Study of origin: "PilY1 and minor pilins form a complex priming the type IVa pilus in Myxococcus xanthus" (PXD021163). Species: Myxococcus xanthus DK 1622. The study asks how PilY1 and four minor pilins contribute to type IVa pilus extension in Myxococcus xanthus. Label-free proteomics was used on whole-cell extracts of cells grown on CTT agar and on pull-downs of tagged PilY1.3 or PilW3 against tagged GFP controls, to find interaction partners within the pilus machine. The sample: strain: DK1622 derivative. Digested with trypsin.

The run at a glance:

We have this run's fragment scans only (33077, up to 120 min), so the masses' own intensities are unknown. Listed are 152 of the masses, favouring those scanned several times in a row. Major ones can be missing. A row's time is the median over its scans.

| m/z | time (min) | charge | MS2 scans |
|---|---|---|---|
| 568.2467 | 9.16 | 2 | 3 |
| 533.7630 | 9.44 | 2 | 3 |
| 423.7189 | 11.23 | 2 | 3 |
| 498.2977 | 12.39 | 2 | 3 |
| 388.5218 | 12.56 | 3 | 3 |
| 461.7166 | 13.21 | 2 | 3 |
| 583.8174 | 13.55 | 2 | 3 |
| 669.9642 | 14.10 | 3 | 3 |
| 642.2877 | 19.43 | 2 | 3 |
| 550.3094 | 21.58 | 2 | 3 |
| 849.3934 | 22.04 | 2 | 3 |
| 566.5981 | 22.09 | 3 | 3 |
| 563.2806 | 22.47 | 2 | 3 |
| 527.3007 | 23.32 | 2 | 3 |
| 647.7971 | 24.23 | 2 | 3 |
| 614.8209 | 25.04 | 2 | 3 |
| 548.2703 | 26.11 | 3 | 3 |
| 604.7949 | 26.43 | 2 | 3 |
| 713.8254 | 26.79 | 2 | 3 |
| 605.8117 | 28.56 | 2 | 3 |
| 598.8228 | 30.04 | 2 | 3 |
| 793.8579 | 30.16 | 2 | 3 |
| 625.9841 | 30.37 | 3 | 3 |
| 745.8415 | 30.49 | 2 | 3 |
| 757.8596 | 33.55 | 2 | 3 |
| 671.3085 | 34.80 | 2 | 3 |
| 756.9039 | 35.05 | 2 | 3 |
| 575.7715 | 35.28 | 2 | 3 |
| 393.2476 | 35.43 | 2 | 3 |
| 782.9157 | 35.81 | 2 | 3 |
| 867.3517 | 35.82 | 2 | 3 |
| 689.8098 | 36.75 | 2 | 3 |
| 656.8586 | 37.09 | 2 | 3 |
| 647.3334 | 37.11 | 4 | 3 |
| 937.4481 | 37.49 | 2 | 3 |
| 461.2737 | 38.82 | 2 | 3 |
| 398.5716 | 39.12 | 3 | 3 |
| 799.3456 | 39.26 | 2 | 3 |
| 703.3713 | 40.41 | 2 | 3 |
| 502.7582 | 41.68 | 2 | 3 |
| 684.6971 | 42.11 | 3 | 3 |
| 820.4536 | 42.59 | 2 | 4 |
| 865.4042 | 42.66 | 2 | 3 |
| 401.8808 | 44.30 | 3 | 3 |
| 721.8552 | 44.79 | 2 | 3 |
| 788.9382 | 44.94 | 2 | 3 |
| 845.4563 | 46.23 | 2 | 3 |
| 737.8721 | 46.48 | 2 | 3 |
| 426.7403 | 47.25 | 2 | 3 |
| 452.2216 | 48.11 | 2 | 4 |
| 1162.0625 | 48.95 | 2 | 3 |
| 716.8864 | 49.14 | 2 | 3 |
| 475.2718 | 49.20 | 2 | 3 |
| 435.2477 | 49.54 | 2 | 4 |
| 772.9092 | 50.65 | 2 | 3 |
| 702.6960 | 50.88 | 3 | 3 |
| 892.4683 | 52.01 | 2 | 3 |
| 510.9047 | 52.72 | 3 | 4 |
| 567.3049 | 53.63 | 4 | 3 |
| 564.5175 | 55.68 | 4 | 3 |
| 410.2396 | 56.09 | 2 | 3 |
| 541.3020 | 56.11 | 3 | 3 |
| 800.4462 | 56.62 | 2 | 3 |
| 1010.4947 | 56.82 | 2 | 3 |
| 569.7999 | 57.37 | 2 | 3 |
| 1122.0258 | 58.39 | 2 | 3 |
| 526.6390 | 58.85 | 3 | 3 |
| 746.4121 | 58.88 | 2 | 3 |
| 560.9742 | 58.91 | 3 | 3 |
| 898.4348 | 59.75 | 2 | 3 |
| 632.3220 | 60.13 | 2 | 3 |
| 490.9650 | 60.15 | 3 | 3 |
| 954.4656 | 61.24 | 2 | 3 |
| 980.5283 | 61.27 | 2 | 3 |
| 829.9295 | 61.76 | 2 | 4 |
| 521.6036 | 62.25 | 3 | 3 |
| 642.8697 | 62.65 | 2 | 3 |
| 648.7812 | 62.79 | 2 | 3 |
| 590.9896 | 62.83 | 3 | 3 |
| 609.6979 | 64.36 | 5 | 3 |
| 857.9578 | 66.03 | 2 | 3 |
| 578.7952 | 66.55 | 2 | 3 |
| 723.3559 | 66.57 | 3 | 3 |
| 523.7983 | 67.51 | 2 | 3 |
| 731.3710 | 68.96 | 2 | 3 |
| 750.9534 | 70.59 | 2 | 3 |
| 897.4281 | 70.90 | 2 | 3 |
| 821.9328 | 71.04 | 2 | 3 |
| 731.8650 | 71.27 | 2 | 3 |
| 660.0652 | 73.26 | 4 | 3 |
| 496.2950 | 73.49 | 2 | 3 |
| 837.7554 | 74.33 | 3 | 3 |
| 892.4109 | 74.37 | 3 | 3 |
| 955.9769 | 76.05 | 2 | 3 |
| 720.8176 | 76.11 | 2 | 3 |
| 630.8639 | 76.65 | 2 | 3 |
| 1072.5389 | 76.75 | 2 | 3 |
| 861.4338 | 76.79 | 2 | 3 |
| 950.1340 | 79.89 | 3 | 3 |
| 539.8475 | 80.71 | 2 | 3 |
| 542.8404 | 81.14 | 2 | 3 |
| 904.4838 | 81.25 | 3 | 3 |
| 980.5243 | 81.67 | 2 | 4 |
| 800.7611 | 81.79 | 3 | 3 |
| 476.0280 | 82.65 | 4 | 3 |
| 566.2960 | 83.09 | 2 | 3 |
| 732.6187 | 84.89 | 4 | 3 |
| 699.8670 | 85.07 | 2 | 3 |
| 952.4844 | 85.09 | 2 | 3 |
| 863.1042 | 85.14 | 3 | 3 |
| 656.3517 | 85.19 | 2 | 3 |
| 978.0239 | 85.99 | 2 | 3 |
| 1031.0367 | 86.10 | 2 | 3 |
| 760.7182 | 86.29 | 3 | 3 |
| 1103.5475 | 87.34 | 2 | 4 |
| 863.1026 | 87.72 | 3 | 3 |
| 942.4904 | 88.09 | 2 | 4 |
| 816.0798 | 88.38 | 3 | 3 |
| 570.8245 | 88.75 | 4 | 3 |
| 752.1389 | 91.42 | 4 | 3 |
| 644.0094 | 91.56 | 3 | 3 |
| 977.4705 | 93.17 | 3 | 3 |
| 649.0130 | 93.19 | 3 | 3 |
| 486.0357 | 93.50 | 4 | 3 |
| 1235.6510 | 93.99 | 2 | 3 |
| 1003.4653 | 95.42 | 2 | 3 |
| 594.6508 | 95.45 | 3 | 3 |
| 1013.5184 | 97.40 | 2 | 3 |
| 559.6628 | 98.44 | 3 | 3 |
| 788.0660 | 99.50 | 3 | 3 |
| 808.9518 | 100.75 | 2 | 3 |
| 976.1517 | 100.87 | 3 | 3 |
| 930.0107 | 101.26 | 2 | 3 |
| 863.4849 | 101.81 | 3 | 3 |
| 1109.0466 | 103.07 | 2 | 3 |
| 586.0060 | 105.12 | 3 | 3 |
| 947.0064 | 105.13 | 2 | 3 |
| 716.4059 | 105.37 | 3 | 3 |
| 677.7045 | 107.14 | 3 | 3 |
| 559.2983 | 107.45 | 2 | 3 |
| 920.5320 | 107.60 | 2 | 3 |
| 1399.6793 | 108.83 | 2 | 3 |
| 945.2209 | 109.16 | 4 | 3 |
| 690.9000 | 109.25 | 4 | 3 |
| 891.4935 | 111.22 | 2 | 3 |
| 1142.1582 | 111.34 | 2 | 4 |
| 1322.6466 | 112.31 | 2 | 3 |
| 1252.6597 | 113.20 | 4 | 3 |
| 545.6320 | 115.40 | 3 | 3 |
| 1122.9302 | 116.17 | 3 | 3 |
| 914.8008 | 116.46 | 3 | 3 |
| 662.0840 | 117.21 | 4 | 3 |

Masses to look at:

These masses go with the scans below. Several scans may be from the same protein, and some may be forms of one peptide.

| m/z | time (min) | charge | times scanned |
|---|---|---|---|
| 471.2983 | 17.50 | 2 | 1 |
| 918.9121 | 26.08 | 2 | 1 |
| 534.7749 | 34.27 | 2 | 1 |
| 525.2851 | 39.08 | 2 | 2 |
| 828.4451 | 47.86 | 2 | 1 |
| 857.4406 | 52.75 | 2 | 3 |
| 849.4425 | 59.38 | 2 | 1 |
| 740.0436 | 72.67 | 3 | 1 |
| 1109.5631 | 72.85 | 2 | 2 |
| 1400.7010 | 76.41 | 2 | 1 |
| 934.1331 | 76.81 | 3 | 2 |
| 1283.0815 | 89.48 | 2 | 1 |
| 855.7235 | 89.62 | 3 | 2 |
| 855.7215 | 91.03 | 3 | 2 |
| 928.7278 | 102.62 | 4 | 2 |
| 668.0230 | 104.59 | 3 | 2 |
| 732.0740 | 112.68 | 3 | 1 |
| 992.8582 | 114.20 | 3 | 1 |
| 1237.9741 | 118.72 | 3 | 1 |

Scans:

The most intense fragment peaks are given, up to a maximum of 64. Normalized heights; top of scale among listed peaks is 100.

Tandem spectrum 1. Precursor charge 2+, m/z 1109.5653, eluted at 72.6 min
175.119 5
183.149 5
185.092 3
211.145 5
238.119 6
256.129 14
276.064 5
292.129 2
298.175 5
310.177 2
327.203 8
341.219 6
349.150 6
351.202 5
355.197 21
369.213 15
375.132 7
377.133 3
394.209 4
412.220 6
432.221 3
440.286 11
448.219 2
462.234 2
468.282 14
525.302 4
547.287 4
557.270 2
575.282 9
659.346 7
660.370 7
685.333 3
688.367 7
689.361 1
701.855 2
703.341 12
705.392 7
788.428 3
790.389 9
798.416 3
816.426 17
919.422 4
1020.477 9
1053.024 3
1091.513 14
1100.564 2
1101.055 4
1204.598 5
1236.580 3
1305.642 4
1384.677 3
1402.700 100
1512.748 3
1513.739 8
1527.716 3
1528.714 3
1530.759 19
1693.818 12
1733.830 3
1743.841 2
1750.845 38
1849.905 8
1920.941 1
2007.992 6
Peaks accounted for: y1 175.12, a2 183.15, internal PS 185.09, b2 211.15, internal PSA-18 238.12, internal PSA 256.13, internal YQ 292.13, b3 298.18, a4 341.22, internal GYQ 349.15, b4-18 351.20, internal PSAV 355.20, b4 369.21, internal EMGG 375.13, internal PSAVG 412.22, y3 432.22, a5 440.29, internal VGYQ 448.22, b5 468.28, b6 525.30, internal PSAVGY 575.28, y6 659.35, a7 660.37, b7 688.37, y13(2+) 701.86, a8 788.43, y7 790.39, b8-18 798.42, b8 816.43, y8 919.42, y9 1020.48, y20(2+) 1053.02, y10 1091.51, precursor-18(2+) 1100.56, precursor-17(2+) 1101.06, y11 1204.60, y12 1305.64, y13-18 1384.68, y13 1402.70, y14-18 1512.75, y14-17 1513.74, y14 1530.76, y15 1693.82, y16-17 1733.83, y16 1750.85, y17 1849.91, y18 1920.94, y19 2007.99
Candidates: {"IPSAVGYQPTLATEMGGLQER": "secure"}
Source protein: ATP synthase subunit beta (atpD, Q1CX36)

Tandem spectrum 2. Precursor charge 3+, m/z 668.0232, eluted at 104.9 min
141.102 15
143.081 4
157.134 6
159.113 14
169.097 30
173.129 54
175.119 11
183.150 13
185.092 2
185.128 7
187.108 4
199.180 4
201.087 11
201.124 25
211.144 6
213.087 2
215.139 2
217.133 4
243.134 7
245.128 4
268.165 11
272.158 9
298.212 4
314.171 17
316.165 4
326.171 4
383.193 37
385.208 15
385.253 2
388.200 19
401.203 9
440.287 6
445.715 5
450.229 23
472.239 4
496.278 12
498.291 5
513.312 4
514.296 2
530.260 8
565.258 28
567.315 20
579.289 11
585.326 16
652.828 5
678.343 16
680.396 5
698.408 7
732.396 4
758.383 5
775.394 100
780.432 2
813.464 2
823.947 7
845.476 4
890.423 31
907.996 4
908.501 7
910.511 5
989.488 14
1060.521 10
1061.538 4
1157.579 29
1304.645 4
Peaks accounted for: internal PA-28 141.10, internal IA-28 157.13, internal PA 169.10, a2 173.13, y1 175.12, internal PL-28 183.15, internal DP-28 185.09, internal IA 185.13, internal AE 201.09, b2 201.12, internal PL 211.14, internal DP 213.09, internal EL-28 215.14, internal FP-28 217.13, internal EL 243.13, internal FP 245.13, internal PAV 268.17, b3 272.16, internal LAI 298.21, internal IAE 314.17, internal FPA 316.17, internal DPL 326.17, b4-18 383.19, internal AELA 385.21, y7(2+) 388.20, b4 401.20, y8(2+) 445.72, y4 450.23, b5-18 496.28, y5 565.26, b6-18 567.32, y11(2+) 579.29, b6 585.33, y12(2+) 652.83, y6 678.34, b7-18 680.40, b7 698.41, y7 775.39, b8 845.48, y8 890.42, y9 989.49, y10 1060.52, y11 1157.58, y12 1304.65
Candidates: {"SIAELAIFPAVDPLDSTSR": "secure"}
Source protein: ATP synthase subunit beta (atpD, Q1CX36)

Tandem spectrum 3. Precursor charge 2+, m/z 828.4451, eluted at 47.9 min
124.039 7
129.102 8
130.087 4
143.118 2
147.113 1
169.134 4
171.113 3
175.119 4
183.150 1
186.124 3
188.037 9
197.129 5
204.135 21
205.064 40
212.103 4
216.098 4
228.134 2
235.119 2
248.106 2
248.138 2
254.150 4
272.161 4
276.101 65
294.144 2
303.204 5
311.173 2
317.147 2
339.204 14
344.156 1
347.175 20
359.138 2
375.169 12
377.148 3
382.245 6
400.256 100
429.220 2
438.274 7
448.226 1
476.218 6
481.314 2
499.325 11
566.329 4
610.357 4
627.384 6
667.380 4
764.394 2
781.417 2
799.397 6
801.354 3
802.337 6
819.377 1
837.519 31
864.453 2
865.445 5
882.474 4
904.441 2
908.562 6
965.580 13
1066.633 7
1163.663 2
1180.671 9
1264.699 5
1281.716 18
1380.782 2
Peaks accounted for: y1-18 129.10, y1-17 130.09, internal AV-28 143.12, y1 147.11, internal VP-28 169.13, internal AV 171.11, y2-18 186.12, internal VP 197.13, y2 204.14, b2 205.06, b3-64 212.10, internal TN 216.10, internal QV 228.13, a3 248.11, internal PVG 254.15, internal AVT 272.16, b3 276.10, y3 303.20, b4-64 311.17, internal TNT 317.15, internal PIQ 339.20, internal NTGA 344.16, a4 347.18, b4 375.17, y4-18 382.25, y4 400.26, internal PIQV 438.27, a5 448.23, b5 476.22, y5 499.33, y6-17 610.36, y6 627.38, b9-18 801.35, b9-17 802.34, y8 837.52, y9 908.56, y10 965.58, y11 1066.63, y12 1180.67, y13-17 1264.70, y13 1281.72, y14 1380.78
Candidates: {"GM(+15.99)AVTNTGAPIQVPVGK": "secure"}
Source protein: ATP synthase subunit beta (atpD, Q1CX36)

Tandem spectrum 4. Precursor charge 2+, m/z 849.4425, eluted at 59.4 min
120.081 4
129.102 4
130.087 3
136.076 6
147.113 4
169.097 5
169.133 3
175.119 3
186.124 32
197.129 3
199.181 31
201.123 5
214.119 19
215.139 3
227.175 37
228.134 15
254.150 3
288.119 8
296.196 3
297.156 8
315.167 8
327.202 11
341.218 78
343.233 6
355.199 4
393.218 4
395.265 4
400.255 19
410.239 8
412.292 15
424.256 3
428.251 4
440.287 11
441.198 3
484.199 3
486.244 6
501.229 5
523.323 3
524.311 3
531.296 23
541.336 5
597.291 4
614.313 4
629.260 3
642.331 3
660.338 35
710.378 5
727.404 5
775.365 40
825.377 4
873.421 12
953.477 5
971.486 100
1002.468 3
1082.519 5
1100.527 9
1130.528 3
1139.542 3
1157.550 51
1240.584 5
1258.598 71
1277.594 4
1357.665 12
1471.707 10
Peaks accounted for: y1-18 129.10, y1-17 130.09, y1 147.11, internal PV-28 169.13, internal NV-28 186.12, internal PV 197.13, a2 199.18, internal VT 201.12, internal NV 214.12, b2 227.18, internal LN 228.13, internal GPV 254.15, internal TGE 288.12, internal NVT-18 297.16, internal NVT 315.17, internal LNV 327.20, b3 341.22, y3 343.23, y4 400.26, a4 412.29, internal LNVT 428.25, b4 440.29, internal EPVD 441.20, y9(2+) 486.24, b5-18 523.32, b5-17 524.31, y5 531.30, b5 541.34, internal PVDEMG 629.26, y6-18 642.33, y6 660.34, b7-17 710.38, b7 727.40, y7 775.37, y9-18 953.48, y9 971.49, y10-18 1082.52, y10 1100.53, y11-18 1139.54, y11 1157.55, y12-18 1240.58, y12 1258.60, y13 1357.67, y14 1471.71
Candidates: {"ILNVTGEPVDEMGPVK": "secure"}
Source protein: ATP synthase subunit beta (atpD, Q1CX36)

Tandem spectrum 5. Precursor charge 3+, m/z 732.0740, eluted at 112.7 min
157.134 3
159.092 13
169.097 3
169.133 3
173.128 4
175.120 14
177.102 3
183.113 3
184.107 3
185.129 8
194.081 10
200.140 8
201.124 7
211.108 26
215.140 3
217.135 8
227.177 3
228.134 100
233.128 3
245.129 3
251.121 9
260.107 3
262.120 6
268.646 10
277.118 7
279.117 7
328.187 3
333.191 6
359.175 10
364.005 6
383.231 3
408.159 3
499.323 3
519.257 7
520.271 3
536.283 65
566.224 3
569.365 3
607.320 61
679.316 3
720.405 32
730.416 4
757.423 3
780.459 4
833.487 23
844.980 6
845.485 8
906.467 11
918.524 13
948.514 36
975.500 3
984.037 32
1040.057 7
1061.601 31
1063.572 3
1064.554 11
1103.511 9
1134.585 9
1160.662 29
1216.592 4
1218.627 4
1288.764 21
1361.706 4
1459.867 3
Peaks accounted for: internal LA-28 157.13, internal AP 169.10, y1 175.12, internal LA 185.13, a2 200.14, b2-17 211.11, internal LL 227.18, b2 228.13, internal MF-28 251.12, internal QM 260.11, y4(2+) 268.65, internal FE 277.12, internal MF 279.12, internal VID 328.19, b3 359.18, internal MFE 408.16, y4-17 519.26, y4 536.28, y5 607.32, y6 720.41, y14(2+) 780.46, y7 833.49, y15(2+) 844.98, y15(2+) 13C 845.49, y16(2+) 918.52, y8 948.51, y17(2+) 984.04, y9 1061.60, y10 1160.66, y11 1288.76, b12 1361.71
Candidates: {"VQMFETGIKVIDLLAPYTR": "probable"}
Source protein: ATP synthase subunit beta (atpD, Q1CX36)

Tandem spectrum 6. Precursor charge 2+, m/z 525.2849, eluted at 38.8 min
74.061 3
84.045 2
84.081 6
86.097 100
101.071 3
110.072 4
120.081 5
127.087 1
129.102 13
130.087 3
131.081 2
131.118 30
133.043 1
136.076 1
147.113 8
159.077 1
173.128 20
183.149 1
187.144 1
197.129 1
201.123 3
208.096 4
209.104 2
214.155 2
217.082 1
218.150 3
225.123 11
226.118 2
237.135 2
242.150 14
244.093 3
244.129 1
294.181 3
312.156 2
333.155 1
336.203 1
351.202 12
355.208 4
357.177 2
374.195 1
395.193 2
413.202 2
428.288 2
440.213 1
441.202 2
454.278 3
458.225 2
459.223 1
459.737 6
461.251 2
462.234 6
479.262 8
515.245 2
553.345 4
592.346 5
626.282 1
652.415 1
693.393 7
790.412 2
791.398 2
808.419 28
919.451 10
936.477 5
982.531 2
Peaks accounted for: imm T 74.06, imm Q-17 84.05, imm K-17 84.08, imm L/I 86.10, imm Q 101.07, imm F 120.08, y1-18 129.10, y1-17 130.09, y1 147.11, a2 214.16, internal DT 217.08, b2-17 225.12, b2 242.15, internal QD 244.09, y2 294.18, internal QGF 333.16, y3 351.20, b3 357.18, b4-18 440.21, b4-17 441.20, b4 458.23, y8-18(2+) 459.74, y4-18 461.25, y4-17 462.23, y4 479.26, y5 592.35, y6 693.39, y7-18 790.41, y7-17 791.40, y7 808.42, y8-17 919.45, y8 936.48
Candidates: {"LQDTIQGFK": "secure"}
Source protein: ATP synthase subunit beta (atpD, Q1CX36)

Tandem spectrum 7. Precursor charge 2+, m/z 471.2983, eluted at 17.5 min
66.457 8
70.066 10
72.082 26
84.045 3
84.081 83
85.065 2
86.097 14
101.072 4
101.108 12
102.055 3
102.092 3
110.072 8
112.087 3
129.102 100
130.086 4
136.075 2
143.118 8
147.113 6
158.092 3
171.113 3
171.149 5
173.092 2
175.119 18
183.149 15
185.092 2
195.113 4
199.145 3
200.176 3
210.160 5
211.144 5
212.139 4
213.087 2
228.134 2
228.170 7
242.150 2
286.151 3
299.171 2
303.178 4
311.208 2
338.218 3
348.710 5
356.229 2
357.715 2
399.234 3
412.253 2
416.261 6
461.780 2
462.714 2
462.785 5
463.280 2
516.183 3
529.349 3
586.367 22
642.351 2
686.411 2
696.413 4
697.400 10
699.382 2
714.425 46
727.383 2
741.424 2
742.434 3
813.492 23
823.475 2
Peaks accounted for: imm V 72.08, imm Q-17 84.05, imm K-17 84.08, imm L/I 86.10, imm Q 101.07, a1 101.11, imm R-17 112.09, internal GI-28 143.12, y1-17 158.09, internal GI 171.11, y1 175.12, a2 200.18, b2-18 210.16, b2-17 211.14, internal VQ 228.13, b2 228.17, internal LQ 242.15, y2-17 286.15, internal QGI 299.17, y2 303.18, b6-18(2+) 311.21, b3-18 338.22, b3 356.23, y6(2+) 357.72, y3-17 399.23, internal QGIL 412.25, y3 416.26, precursor-17(2+) 462.79, y4 529.35, y5 586.37, y6-17 697.40, y6 714.43, y7 813.49
Candidates: {"KVQGILQR": "secure"}
Source protein: ATP synthase subunit beta (atpD, Q1CX36)

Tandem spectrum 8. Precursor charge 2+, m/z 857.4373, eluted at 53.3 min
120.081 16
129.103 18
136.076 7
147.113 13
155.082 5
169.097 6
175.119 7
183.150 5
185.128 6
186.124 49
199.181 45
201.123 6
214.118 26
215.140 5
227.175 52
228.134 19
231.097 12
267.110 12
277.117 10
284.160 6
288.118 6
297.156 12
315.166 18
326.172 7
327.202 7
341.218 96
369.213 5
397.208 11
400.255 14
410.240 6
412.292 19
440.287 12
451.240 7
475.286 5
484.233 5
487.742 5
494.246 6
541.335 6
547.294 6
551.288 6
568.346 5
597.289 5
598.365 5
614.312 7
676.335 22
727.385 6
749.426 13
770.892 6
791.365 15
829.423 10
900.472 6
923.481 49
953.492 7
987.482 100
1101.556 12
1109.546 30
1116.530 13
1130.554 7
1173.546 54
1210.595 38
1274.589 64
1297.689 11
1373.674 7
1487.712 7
Against scan 4, the neutral mass is about 15.99 Da heavier. Shared peaks include scan 4's b2, b3, b4, b5, y1 and y4. Shifted by that mass, divided by the ion's charge: scan 4's y5 to 547.29, y6 to 676.34, y7 to 791.37, y9 to 987.48, y9(2+) to 494.25.
Peaks accounted for: y1-18 129.10, y1 147.11, internal GP 155.08, internal NV-28 186.12, a2 199.18, internal VT 201.12, internal NV 214.12, b2 227.18, internal LN 228.13, internal TGE 288.12, internal NVT-18 297.16, internal NVT 315.17, internal EPV 326.17, internal LNV 327.20, b3 341.22, y4 400.26, a4 412.29, b4 440.29, y9(2+) 494.25, b5 541.34, y5 547.29, b6 598.37, y6 676.34, y7 791.37, y9-64 923.48, y9 987.48, y11-64 1109.55, y10 1116.53, y11 1173.55, y12-64 1210.60, y12 1274.59, y13 1373.67, y14 1487.71
Candidates: {"ILNVTGEPVDEM(+15.99)GPVK": "secure"}
Source protein: ATP synthase subunit beta (atpD, Q1CX36)

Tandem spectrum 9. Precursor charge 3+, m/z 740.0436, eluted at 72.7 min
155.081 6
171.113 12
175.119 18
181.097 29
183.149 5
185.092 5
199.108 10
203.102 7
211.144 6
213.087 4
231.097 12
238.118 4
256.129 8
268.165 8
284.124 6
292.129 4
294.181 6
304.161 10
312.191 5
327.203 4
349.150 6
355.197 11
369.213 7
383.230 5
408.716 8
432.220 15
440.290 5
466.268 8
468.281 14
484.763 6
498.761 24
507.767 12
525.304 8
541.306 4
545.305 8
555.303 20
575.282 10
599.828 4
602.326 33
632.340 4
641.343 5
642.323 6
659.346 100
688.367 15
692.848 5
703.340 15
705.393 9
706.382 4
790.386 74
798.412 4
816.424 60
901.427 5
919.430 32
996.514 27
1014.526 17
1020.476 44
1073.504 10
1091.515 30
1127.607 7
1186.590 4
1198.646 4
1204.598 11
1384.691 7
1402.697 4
Same neutral mass as scan 1, in a different charge state and at about the same time. Shared peaks include that scan's y3, y6, y7, y8, y9, y10, y11 and y13.
Peaks accounted for: internal AV 171.11, y1 175.12, internal PT-18 181.10, a2 183.15, internal PS 185.09, internal PT 199.11, internal TE-28 203.10, b2 211.14, internal TE-18 213.09, internal TE 231.10, internal PSA-18 238.12, internal PSA 256.13, internal YQ 292.13, internal PTL-18 294.18, y2 304.16, internal PTL 312.19, internal GYQ 349.15, internal PSAV 355.20, b4 369.21, internal PTLA 383.23, y3 432.22, a5 440.29, b5 468.28, b6 525.30, y4 545.31, internal PSAVGY 575.28, y5 602.33, y6-18 641.34, y6-17 642.32, y6 659.35, b7 688.37, y13-18(2+) 692.85, y7 790.39, b8-18 798.41, b8 816.42, y8-18 901.43, y8 919.43, b10-18 996.51, b10 1014.53, y9 1020.48, y10-18 1073.50, y10 1091.52, b11 1127.61, y11-18 1186.59, b12 1198.65, y11 1204.60, y13-18 1384.69, y13 1402.70
Candidates: {"IPSAVGYQPTLATEMGGLQER": "secure"}
Source protein: ATP synthase subunit beta (atpD, Q1CX36)

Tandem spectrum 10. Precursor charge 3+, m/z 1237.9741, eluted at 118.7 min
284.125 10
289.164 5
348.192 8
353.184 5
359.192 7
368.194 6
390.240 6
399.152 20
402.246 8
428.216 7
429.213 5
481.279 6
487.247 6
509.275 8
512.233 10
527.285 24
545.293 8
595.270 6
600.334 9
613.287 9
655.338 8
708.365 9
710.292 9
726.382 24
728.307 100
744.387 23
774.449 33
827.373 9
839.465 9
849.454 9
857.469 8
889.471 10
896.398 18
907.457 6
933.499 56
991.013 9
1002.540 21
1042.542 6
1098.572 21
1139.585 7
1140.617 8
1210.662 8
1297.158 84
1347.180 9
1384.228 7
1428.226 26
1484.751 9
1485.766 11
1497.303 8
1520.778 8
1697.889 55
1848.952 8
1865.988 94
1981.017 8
Peaks accounted for: internal PAD 284.13, y2 289.16, internal AIY 348.19, b4 359.19, internal PADD 399.15, y3 402.25, b5-18 428.22, internal PAPATA 509.28, internal PADDL 512.23, b6-18 527.29, b6 545.29, internal PADDLT 613.29, b7-18 655.34, b8-18 726.38, b8 744.39, y7 774.45, b9-18 839.47, y16(2+) 849.45, b9 857.47, y8 889.47, y18(2+) 933.50, y19(2+) 991.01, y9 1002.54, y11 1210.66, y25(2+) 1297.16, b27-17(2+) 1347.18, y27(2+) 1428.23, y28(2+) 1484.75, y16 1697.89, y18-17 1848.95, y18 1865.99, y19 1981.02
Candidates: {"GSITSVQAIYVPADDLTDPAPATAFAHLDATTVLNR": "probable"}
Source protein: ATP synthase subunit beta (atpD, Q1CX36)

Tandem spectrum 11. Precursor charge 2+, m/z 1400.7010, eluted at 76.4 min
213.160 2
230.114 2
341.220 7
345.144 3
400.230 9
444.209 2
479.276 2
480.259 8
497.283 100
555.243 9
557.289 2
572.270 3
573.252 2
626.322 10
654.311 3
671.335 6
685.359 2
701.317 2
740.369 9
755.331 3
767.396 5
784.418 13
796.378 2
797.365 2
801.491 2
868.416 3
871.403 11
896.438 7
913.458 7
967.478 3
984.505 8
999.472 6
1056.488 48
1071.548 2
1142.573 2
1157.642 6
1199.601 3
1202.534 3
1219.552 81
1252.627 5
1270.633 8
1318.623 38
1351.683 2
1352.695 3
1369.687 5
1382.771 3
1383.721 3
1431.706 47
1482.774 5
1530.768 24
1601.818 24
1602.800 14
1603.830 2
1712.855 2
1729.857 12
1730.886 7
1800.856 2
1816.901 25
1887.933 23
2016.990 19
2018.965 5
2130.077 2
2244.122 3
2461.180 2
Peaks accounted for: b2 213.16, internal QT 230.11, b3 341.22, y4 400.23, internal TDNL 444.21, y5-17 480.26, y5 497.28, b5 557.29, y6 626.32, b6-17 654.31, b6 671.34, y7 740.37, b7-17 767.40, b7 784.42, y8 871.40, b8-17 896.44, b8 913.46, b9-17 967.48, b9 984.51, y9 999.47, y10 1056.49, b10 1071.55, b11 1199.60, y11-17 1202.53, y11 1219.55, b12-18 1252.63, b12 1270.63, y12 1318.62, b13-18 1351.68, b13-17 1352.70, b13 1369.69, y13 1431.71, b14 1482.77, y14 1530.77, y15 1601.82, y16-17 1712.86, y16 1729.86, y17 1816.90, y18 1887.93, y19 2016.99, y20 2130.08, y21 2244.12
Candidates: {"VIQTDNLEASQAVLVYGQMNEPPGAR": "secure"}
Source protein: ATP synthase subunit beta (atpD, Q1CX36)

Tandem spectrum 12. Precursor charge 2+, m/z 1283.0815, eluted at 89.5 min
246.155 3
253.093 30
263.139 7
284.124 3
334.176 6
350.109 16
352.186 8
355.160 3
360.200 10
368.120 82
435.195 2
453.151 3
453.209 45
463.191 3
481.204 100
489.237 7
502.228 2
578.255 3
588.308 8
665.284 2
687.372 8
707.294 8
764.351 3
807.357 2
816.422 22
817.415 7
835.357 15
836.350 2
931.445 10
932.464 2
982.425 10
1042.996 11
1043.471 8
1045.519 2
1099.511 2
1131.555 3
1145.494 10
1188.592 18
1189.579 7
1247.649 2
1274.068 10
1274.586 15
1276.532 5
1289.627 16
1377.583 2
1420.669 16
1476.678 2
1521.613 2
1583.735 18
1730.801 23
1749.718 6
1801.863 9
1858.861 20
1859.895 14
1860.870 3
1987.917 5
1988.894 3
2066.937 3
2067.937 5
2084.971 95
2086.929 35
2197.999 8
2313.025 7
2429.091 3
Peaks accounted for: y2 246.16, b2 253.09, internal PEG 284.12, b3-18 350.11, internal PEGA 355.16, y3 360.20, b3 368.12, a4 453.21, b4-18 463.19, b4 481.20, y4 489.24, internal PEGAF 502.23, b5 578.26, y5 588.31, y6 687.37, b6 707.29, a8 807.36, y7 816.42, b8 835.36, y8 931.45, b9 982.43, y19(2+) 1043.00, y20(2+) 1099.51, y10 1131.56, b10 1145.49, y11 1188.59, precursor-18(2+) 1274.07, precursor-17(2+) 1274.59, b11 1276.53, y12 1289.63, b12 1377.58, y13 1420.67, b14 1521.61, y14 1583.74, y15 1730.80, b16 1749.72, y16 1801.86, y17 1858.86, y18 1987.92, y19-18 2066.94, y19-17 2067.94, y19 2084.97, y21 2313.03
Candidates: {"HDDIPEGAFYMTGSIDEVVENAR": "secure"}
Source protein: ATP synthase subunit beta (atpD, Q1CX36)

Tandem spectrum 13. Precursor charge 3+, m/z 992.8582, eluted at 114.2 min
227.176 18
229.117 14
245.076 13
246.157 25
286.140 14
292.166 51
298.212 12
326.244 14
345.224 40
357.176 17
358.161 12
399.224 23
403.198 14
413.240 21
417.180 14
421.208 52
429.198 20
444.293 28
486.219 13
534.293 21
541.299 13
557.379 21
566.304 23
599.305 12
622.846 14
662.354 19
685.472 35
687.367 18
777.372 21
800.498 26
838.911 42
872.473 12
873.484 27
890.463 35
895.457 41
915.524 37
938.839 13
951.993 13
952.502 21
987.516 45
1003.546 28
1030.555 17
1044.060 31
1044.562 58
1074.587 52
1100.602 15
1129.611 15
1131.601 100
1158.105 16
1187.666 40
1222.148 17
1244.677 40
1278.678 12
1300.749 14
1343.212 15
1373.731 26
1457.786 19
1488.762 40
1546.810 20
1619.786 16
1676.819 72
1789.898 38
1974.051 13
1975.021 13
Peaks accounted for: internal II 227.18, internal DI 229.12, internal DE 245.08, y2 246.16, b2 292.17, internal IIA 298.21, y3 345.22, internal LQD 357.18, internal DEL 358.16, b3-18 403.20, internal DIIA 413.24, internal LGMD 417.18, b3 421.21, y4 444.29, internal ELQD 486.22, b4 534.29, y5 557.38, y10(2+) 566.30, y11(2+) 622.85, b5 662.35, y6 685.47, y12(2+) 687.37, b6 777.37, y7 800.50, y15(2+) 838.91, b7 890.46, y16(2+) 895.46, y8 915.52, y17(2+) 951.99, y17(2+) 13C 952.50, y18(2+) 987.52, b8 1003.55, y19(2+) 1044.06, y9 1044.56, b9 1074.59, y20(2+) 1100.60, y10 1131.60, y21(2+) 1158.11, b10 1187.67, y22(2+) 1222.15, y11 1244.68, y23(2+) 1278.68, b11 1300.75, y24(2+) 1343.21, y12 1373.73, y13 1488.76, y14 1619.79, y15 1676.82, y16 1789.90
Candidates: {"YKELQDIIAILGMDELSEDDKLVVAR": "secure"}
Source protein: ATP synthase subunit beta (atpD, Q1CX36)

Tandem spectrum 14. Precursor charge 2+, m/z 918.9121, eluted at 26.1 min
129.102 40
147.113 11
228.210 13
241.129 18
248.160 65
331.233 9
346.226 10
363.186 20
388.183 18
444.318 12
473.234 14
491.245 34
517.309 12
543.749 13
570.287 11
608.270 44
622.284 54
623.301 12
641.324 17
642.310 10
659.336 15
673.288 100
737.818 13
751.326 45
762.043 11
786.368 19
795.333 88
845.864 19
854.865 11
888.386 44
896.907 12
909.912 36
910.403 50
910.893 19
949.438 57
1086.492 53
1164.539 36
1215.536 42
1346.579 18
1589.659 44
Peaks accounted for: y1-18 129.10, y1 147.11, b2-17 241.13, y2 248.16, y3 363.19, y4-18 473.23, y4 491.25, b9(2+) 543.75, b10(2+) 608.27, y5 622.28, b6 673.29, b12(2+) 737.82, y6 751.33, b7 786.37, b13(2+) 795.33, b14(2+) 845.86, y7 888.39, precursor-18(2+) 909.91, precursor-17(2+) 910.40, b8 949.44, b9 1086.49, y9 1164.54, b10 1215.54, b11 1346.58, b13 1589.66
Candidates: {"TREGNDLYHEMQDTK": "secure"}
Source protein: ATP synthase subunit beta (atpD, Q1CX36)

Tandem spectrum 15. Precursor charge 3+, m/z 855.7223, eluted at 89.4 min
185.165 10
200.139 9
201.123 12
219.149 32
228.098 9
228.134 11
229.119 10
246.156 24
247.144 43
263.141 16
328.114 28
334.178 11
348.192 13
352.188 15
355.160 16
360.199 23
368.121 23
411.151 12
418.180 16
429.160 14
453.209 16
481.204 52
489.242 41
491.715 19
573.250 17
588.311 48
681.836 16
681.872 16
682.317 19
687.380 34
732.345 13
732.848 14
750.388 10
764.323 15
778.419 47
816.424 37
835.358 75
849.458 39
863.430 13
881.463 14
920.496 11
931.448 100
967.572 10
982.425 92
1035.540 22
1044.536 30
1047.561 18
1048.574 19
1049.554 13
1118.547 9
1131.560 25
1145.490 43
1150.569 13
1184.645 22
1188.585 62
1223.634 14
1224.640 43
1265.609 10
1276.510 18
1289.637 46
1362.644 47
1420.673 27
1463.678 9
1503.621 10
Same neutral mass as scan 12, in a different charge state and at about the same time. Recurring here: scan 12's y5, y6, y7, y8, y10, y11, y12 and y13.
Peaks accounted for: internal SI 201.12, internal DI 229.12, y2 246.16, internal PEGA 355.16, y3 360.20, b3 368.12, b8(2+) 418.18, a4 453.21, b4 481.20, y4 489.24, b9(2+) 491.72, b10(2+) 573.25, y5 588.31, y6 687.38, b7 764.32, y7 816.42, b8 835.36, y8 931.45, b9 982.43, y9 1044.54, y10 1131.56, b10 1145.49, y11 1188.59, y12 1289.64, y13 1420.67, b14-18 1503.62
Candidates: {"HDDIPEGAFYMTGSIDEVVENAR": "secure"}
Source protein: ATP synthase subunit beta (atpD, Q1CX36)

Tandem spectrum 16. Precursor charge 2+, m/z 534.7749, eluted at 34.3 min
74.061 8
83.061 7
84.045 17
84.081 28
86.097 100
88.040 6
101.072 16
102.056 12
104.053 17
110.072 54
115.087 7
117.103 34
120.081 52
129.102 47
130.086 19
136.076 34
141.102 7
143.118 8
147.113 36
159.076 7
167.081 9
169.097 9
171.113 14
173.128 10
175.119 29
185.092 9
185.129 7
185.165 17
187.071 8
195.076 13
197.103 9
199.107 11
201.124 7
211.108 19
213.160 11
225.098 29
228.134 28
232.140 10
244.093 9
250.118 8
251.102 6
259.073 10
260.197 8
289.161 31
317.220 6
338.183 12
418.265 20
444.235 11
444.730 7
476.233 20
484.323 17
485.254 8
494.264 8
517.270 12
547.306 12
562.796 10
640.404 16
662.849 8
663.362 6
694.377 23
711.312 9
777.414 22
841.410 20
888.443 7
Peaks accounted for: imm T 74.06, imm E-18 84.05, imm K-17 84.08, imm L/I 86.10, imm Q 101.07, imm E 102.06, imm M 104.05, imm F 120.08, y1-18 129.10, y1-17 130.09, y1 147.11, y4-17(2+) 201.12, b2-17 211.11, b2 228.13, y2 260.20, y3 317.22, y4 418.27, y8-18(2+) 476.23, y5 547.31, y6 694.38, y7-64 777.41, y7 841.41
Candidates: {"VQM(+15.99)FETGIK": "secure"}
Source protein: ATP synthase subunit beta (atpD, Q1CX36)

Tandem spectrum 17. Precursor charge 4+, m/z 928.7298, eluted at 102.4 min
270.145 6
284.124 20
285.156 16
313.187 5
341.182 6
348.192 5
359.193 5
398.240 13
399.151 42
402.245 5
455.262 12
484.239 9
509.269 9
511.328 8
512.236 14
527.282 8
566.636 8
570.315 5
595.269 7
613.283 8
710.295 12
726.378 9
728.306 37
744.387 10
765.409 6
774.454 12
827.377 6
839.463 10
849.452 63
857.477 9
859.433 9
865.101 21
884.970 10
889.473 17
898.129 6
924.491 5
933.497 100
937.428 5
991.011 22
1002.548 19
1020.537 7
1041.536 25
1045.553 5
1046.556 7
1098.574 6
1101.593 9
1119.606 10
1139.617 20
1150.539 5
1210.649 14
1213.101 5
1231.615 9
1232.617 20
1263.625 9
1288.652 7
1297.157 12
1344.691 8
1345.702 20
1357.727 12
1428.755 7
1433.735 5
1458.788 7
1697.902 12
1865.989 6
The same neutral mass as scan 10, at another charge, but 16 min earlier. Recurring here: scan 10's y9, y11, y16, y16(2+), y18, y18(2+), y19(2+) and y25(2+).
Peaks accounted for: internal PAT 270.15, internal PAD 284.12, internal QAI 313.19, b4-18 341.18, internal AIY 348.19, b4 359.19, internal PADD 399.15, y3 402.25, internal PAPATA 509.27, internal PADDL 512.24, b6-18 527.28, y16(3+) 566.64, y10(2+) 570.32, internal PADDLT 613.28, b8-18 726.38, b8 744.39, y14(2+) 765.41, y7 774.45, b9-18 839.46, y16(2+) 849.45, b9 857.48, y25(3+) 865.10, y17(2+) 884.97, y8 889.47, y26(3+) 898.13, y18-18(2+) 924.49, y18(2+) 933.50, y19(2+) 991.01, y9 1002.55, b10 1020.54, y20(2+) 1041.54, b11-18 1101.59, b11 1119.61, y10 1139.62, y11 1210.65, y23(2+) 1213.10, y25(2+) 1297.16, y12 1357.73, y13 1428.76, y16 1697.90, y18 1865.99
Candidates: {"GSITSVQAIYVPADDLTDPAPATAFAHLDATTVLNR": "secure"}
Source protein: ATP synthase subunit beta (atpD, Q1CX36)

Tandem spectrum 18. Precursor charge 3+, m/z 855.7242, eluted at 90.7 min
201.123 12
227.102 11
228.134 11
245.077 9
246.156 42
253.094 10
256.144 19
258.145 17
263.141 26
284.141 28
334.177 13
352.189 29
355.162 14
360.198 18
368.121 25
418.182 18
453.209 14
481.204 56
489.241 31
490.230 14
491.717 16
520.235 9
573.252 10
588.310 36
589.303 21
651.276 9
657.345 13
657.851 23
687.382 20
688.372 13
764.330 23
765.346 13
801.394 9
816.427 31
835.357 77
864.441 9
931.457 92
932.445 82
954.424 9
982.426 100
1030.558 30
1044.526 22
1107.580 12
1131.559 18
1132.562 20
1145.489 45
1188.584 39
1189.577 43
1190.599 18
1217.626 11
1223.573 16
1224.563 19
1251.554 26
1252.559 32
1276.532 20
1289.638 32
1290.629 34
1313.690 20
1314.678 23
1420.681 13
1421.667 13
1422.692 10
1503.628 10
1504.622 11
The same neutral mass as scan 12, at another charge. The peaks in common include that scan's y5, y6, y7, y8, y10, y11, y12 and y13.
Peaks accounted for: internal SI 201.12, internal PE 227.10, internal DE 245.08, y2 246.16, b2 253.09, internal GSI 258.15, internal PEGA 355.16, y3 360.20, b3 368.12, b8(2+) 418.18, a4 453.21, b4 481.20, y4 489.24, b9(2+) 491.72, b10(2+) 573.25, y5 588.31, y6 687.38, b7 764.33, y7 816.43, b8 835.36, y8 931.46, b9 982.43, y9 1044.53, y10 1131.56, y10 13C 1132.56, b10 1145.49, y11 1188.58, b11 1276.53, y12 1289.64, y13 1420.68, b14-18 1503.63, b14-18 13C 1504.62
Candidates: {"HDDIPEGAFYMTGSIDEVVENAR": "secure"}
Source protein: ATP synthase subunit beta (atpD, Q1CX36)

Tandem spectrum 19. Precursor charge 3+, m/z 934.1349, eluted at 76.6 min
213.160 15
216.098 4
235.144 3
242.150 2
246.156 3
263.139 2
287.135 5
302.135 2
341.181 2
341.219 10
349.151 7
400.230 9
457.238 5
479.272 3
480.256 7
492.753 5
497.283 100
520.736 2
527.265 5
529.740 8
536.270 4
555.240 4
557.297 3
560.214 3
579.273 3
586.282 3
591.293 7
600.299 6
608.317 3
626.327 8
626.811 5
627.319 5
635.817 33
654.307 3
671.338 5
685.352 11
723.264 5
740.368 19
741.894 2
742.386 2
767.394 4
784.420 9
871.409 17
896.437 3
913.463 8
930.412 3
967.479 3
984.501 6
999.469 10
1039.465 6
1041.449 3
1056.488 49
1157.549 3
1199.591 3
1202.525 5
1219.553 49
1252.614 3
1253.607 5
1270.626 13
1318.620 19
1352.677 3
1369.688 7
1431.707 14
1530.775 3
Same neutral mass as scan 11, at another charge and at about the same time. Recurring here: scan 11's y7, y8, y9, y10, y11, y12, y13 and y14.
Peaks accounted for: b2 213.16, internal SQ 216.10, internal VY-28 235.14, internal IQ 242.15, y2 246.16, internal VY 263.14, internal ASQ 287.14, b3 341.22, internal YGQ 349.15, y4 400.23, y5-17 480.26, y5 497.28, b5 557.30, y6-18 608.32, y6 626.33, b6-17 654.31, b6 671.34, y7 740.37, b7-17 767.39, b7 784.42, y8 871.41, b8-17 896.44, b8 913.46, b9-17 967.48, b9 984.50, y9 999.47, y10-17 1039.47, y10 1056.49, b11 1199.59, y11-17 1202.53, y11 1219.55, b12-18 1252.61, b12-17 1253.61, b12 1270.63, y12 1318.62, b13-17 1352.68, b13 1369.69, y13 1431.71, y14 1530.78
Candidates: {"VIQTDNLEASQAVLVYGQMNEPPGAR": "secure"}
Source protein: ATP synthase subunit beta (atpD, Q1CX36)

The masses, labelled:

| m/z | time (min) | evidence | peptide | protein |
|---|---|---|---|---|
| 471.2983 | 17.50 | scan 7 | KVQGILQR | atpD |
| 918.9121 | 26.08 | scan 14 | TREGNDLYHEMQDTK | atpD |
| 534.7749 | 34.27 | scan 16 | VQM(+15.99)FETGIK | atpD |
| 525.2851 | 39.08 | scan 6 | LQDTIQGFK | atpD |
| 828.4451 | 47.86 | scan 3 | GM(+15.99)AVTNTGAPIQVPVGK | atpD |
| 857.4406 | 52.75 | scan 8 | ILNVTGEPVDEM(+15.99)GPVK | atpD |
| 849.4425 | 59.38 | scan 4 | ILNVTGEPVDEMGPVK | atpD |
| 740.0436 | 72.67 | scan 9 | IPSAVGYQPTLATEMGGLQER | atpD |
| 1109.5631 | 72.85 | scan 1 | IPSAVGYQPTLATEMGGLQER | atpD |
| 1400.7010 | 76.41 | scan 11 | VIQTDNLEASQAVLVYGQMNEPPGAR | atpD |
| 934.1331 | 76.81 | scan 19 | VIQTDNLEASQAVLVYGQMNEPPGAR | atpD |
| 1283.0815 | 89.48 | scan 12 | HDDIPEGAFYMTGSIDEVVENAR | atpD |
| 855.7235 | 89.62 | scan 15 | HDDIPEGAFYMTGSIDEVVENAR | atpD |
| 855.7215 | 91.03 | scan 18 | HDDIPEGAFYMTGSIDEVVENAR | atpD |
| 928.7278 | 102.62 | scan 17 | GSITSVQAIYVPADDLTDPAPATAFAHLDATTVLNR | atpD |
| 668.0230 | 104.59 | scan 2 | SIAELAIFPAVDPLDSTSR | atpD |
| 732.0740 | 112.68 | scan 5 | VQMFETGIKVIDLLAPYTR | atpD |
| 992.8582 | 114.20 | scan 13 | YKELQDIIAILGMDELSEDDKLVVAR | atpD |
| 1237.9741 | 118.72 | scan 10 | GSITSVQAIYVPADDLTDPAPATAFAHLDATTVLNR | atpD |

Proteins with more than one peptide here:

- Scans 1, 2, 3, 4, 5, 6, 7, 8, 9, 10, 11, 12, 13, 14, 15, 16, 17, 18 and 19: 13 peptides of ATP synthase subunit beta (atpD, Q1CX36). These scans cover residues 76-92, 98-113, 134-152, 194-234, 280-300, 307-361, 378-411, 439-447 and 454-476 of its 481 residues.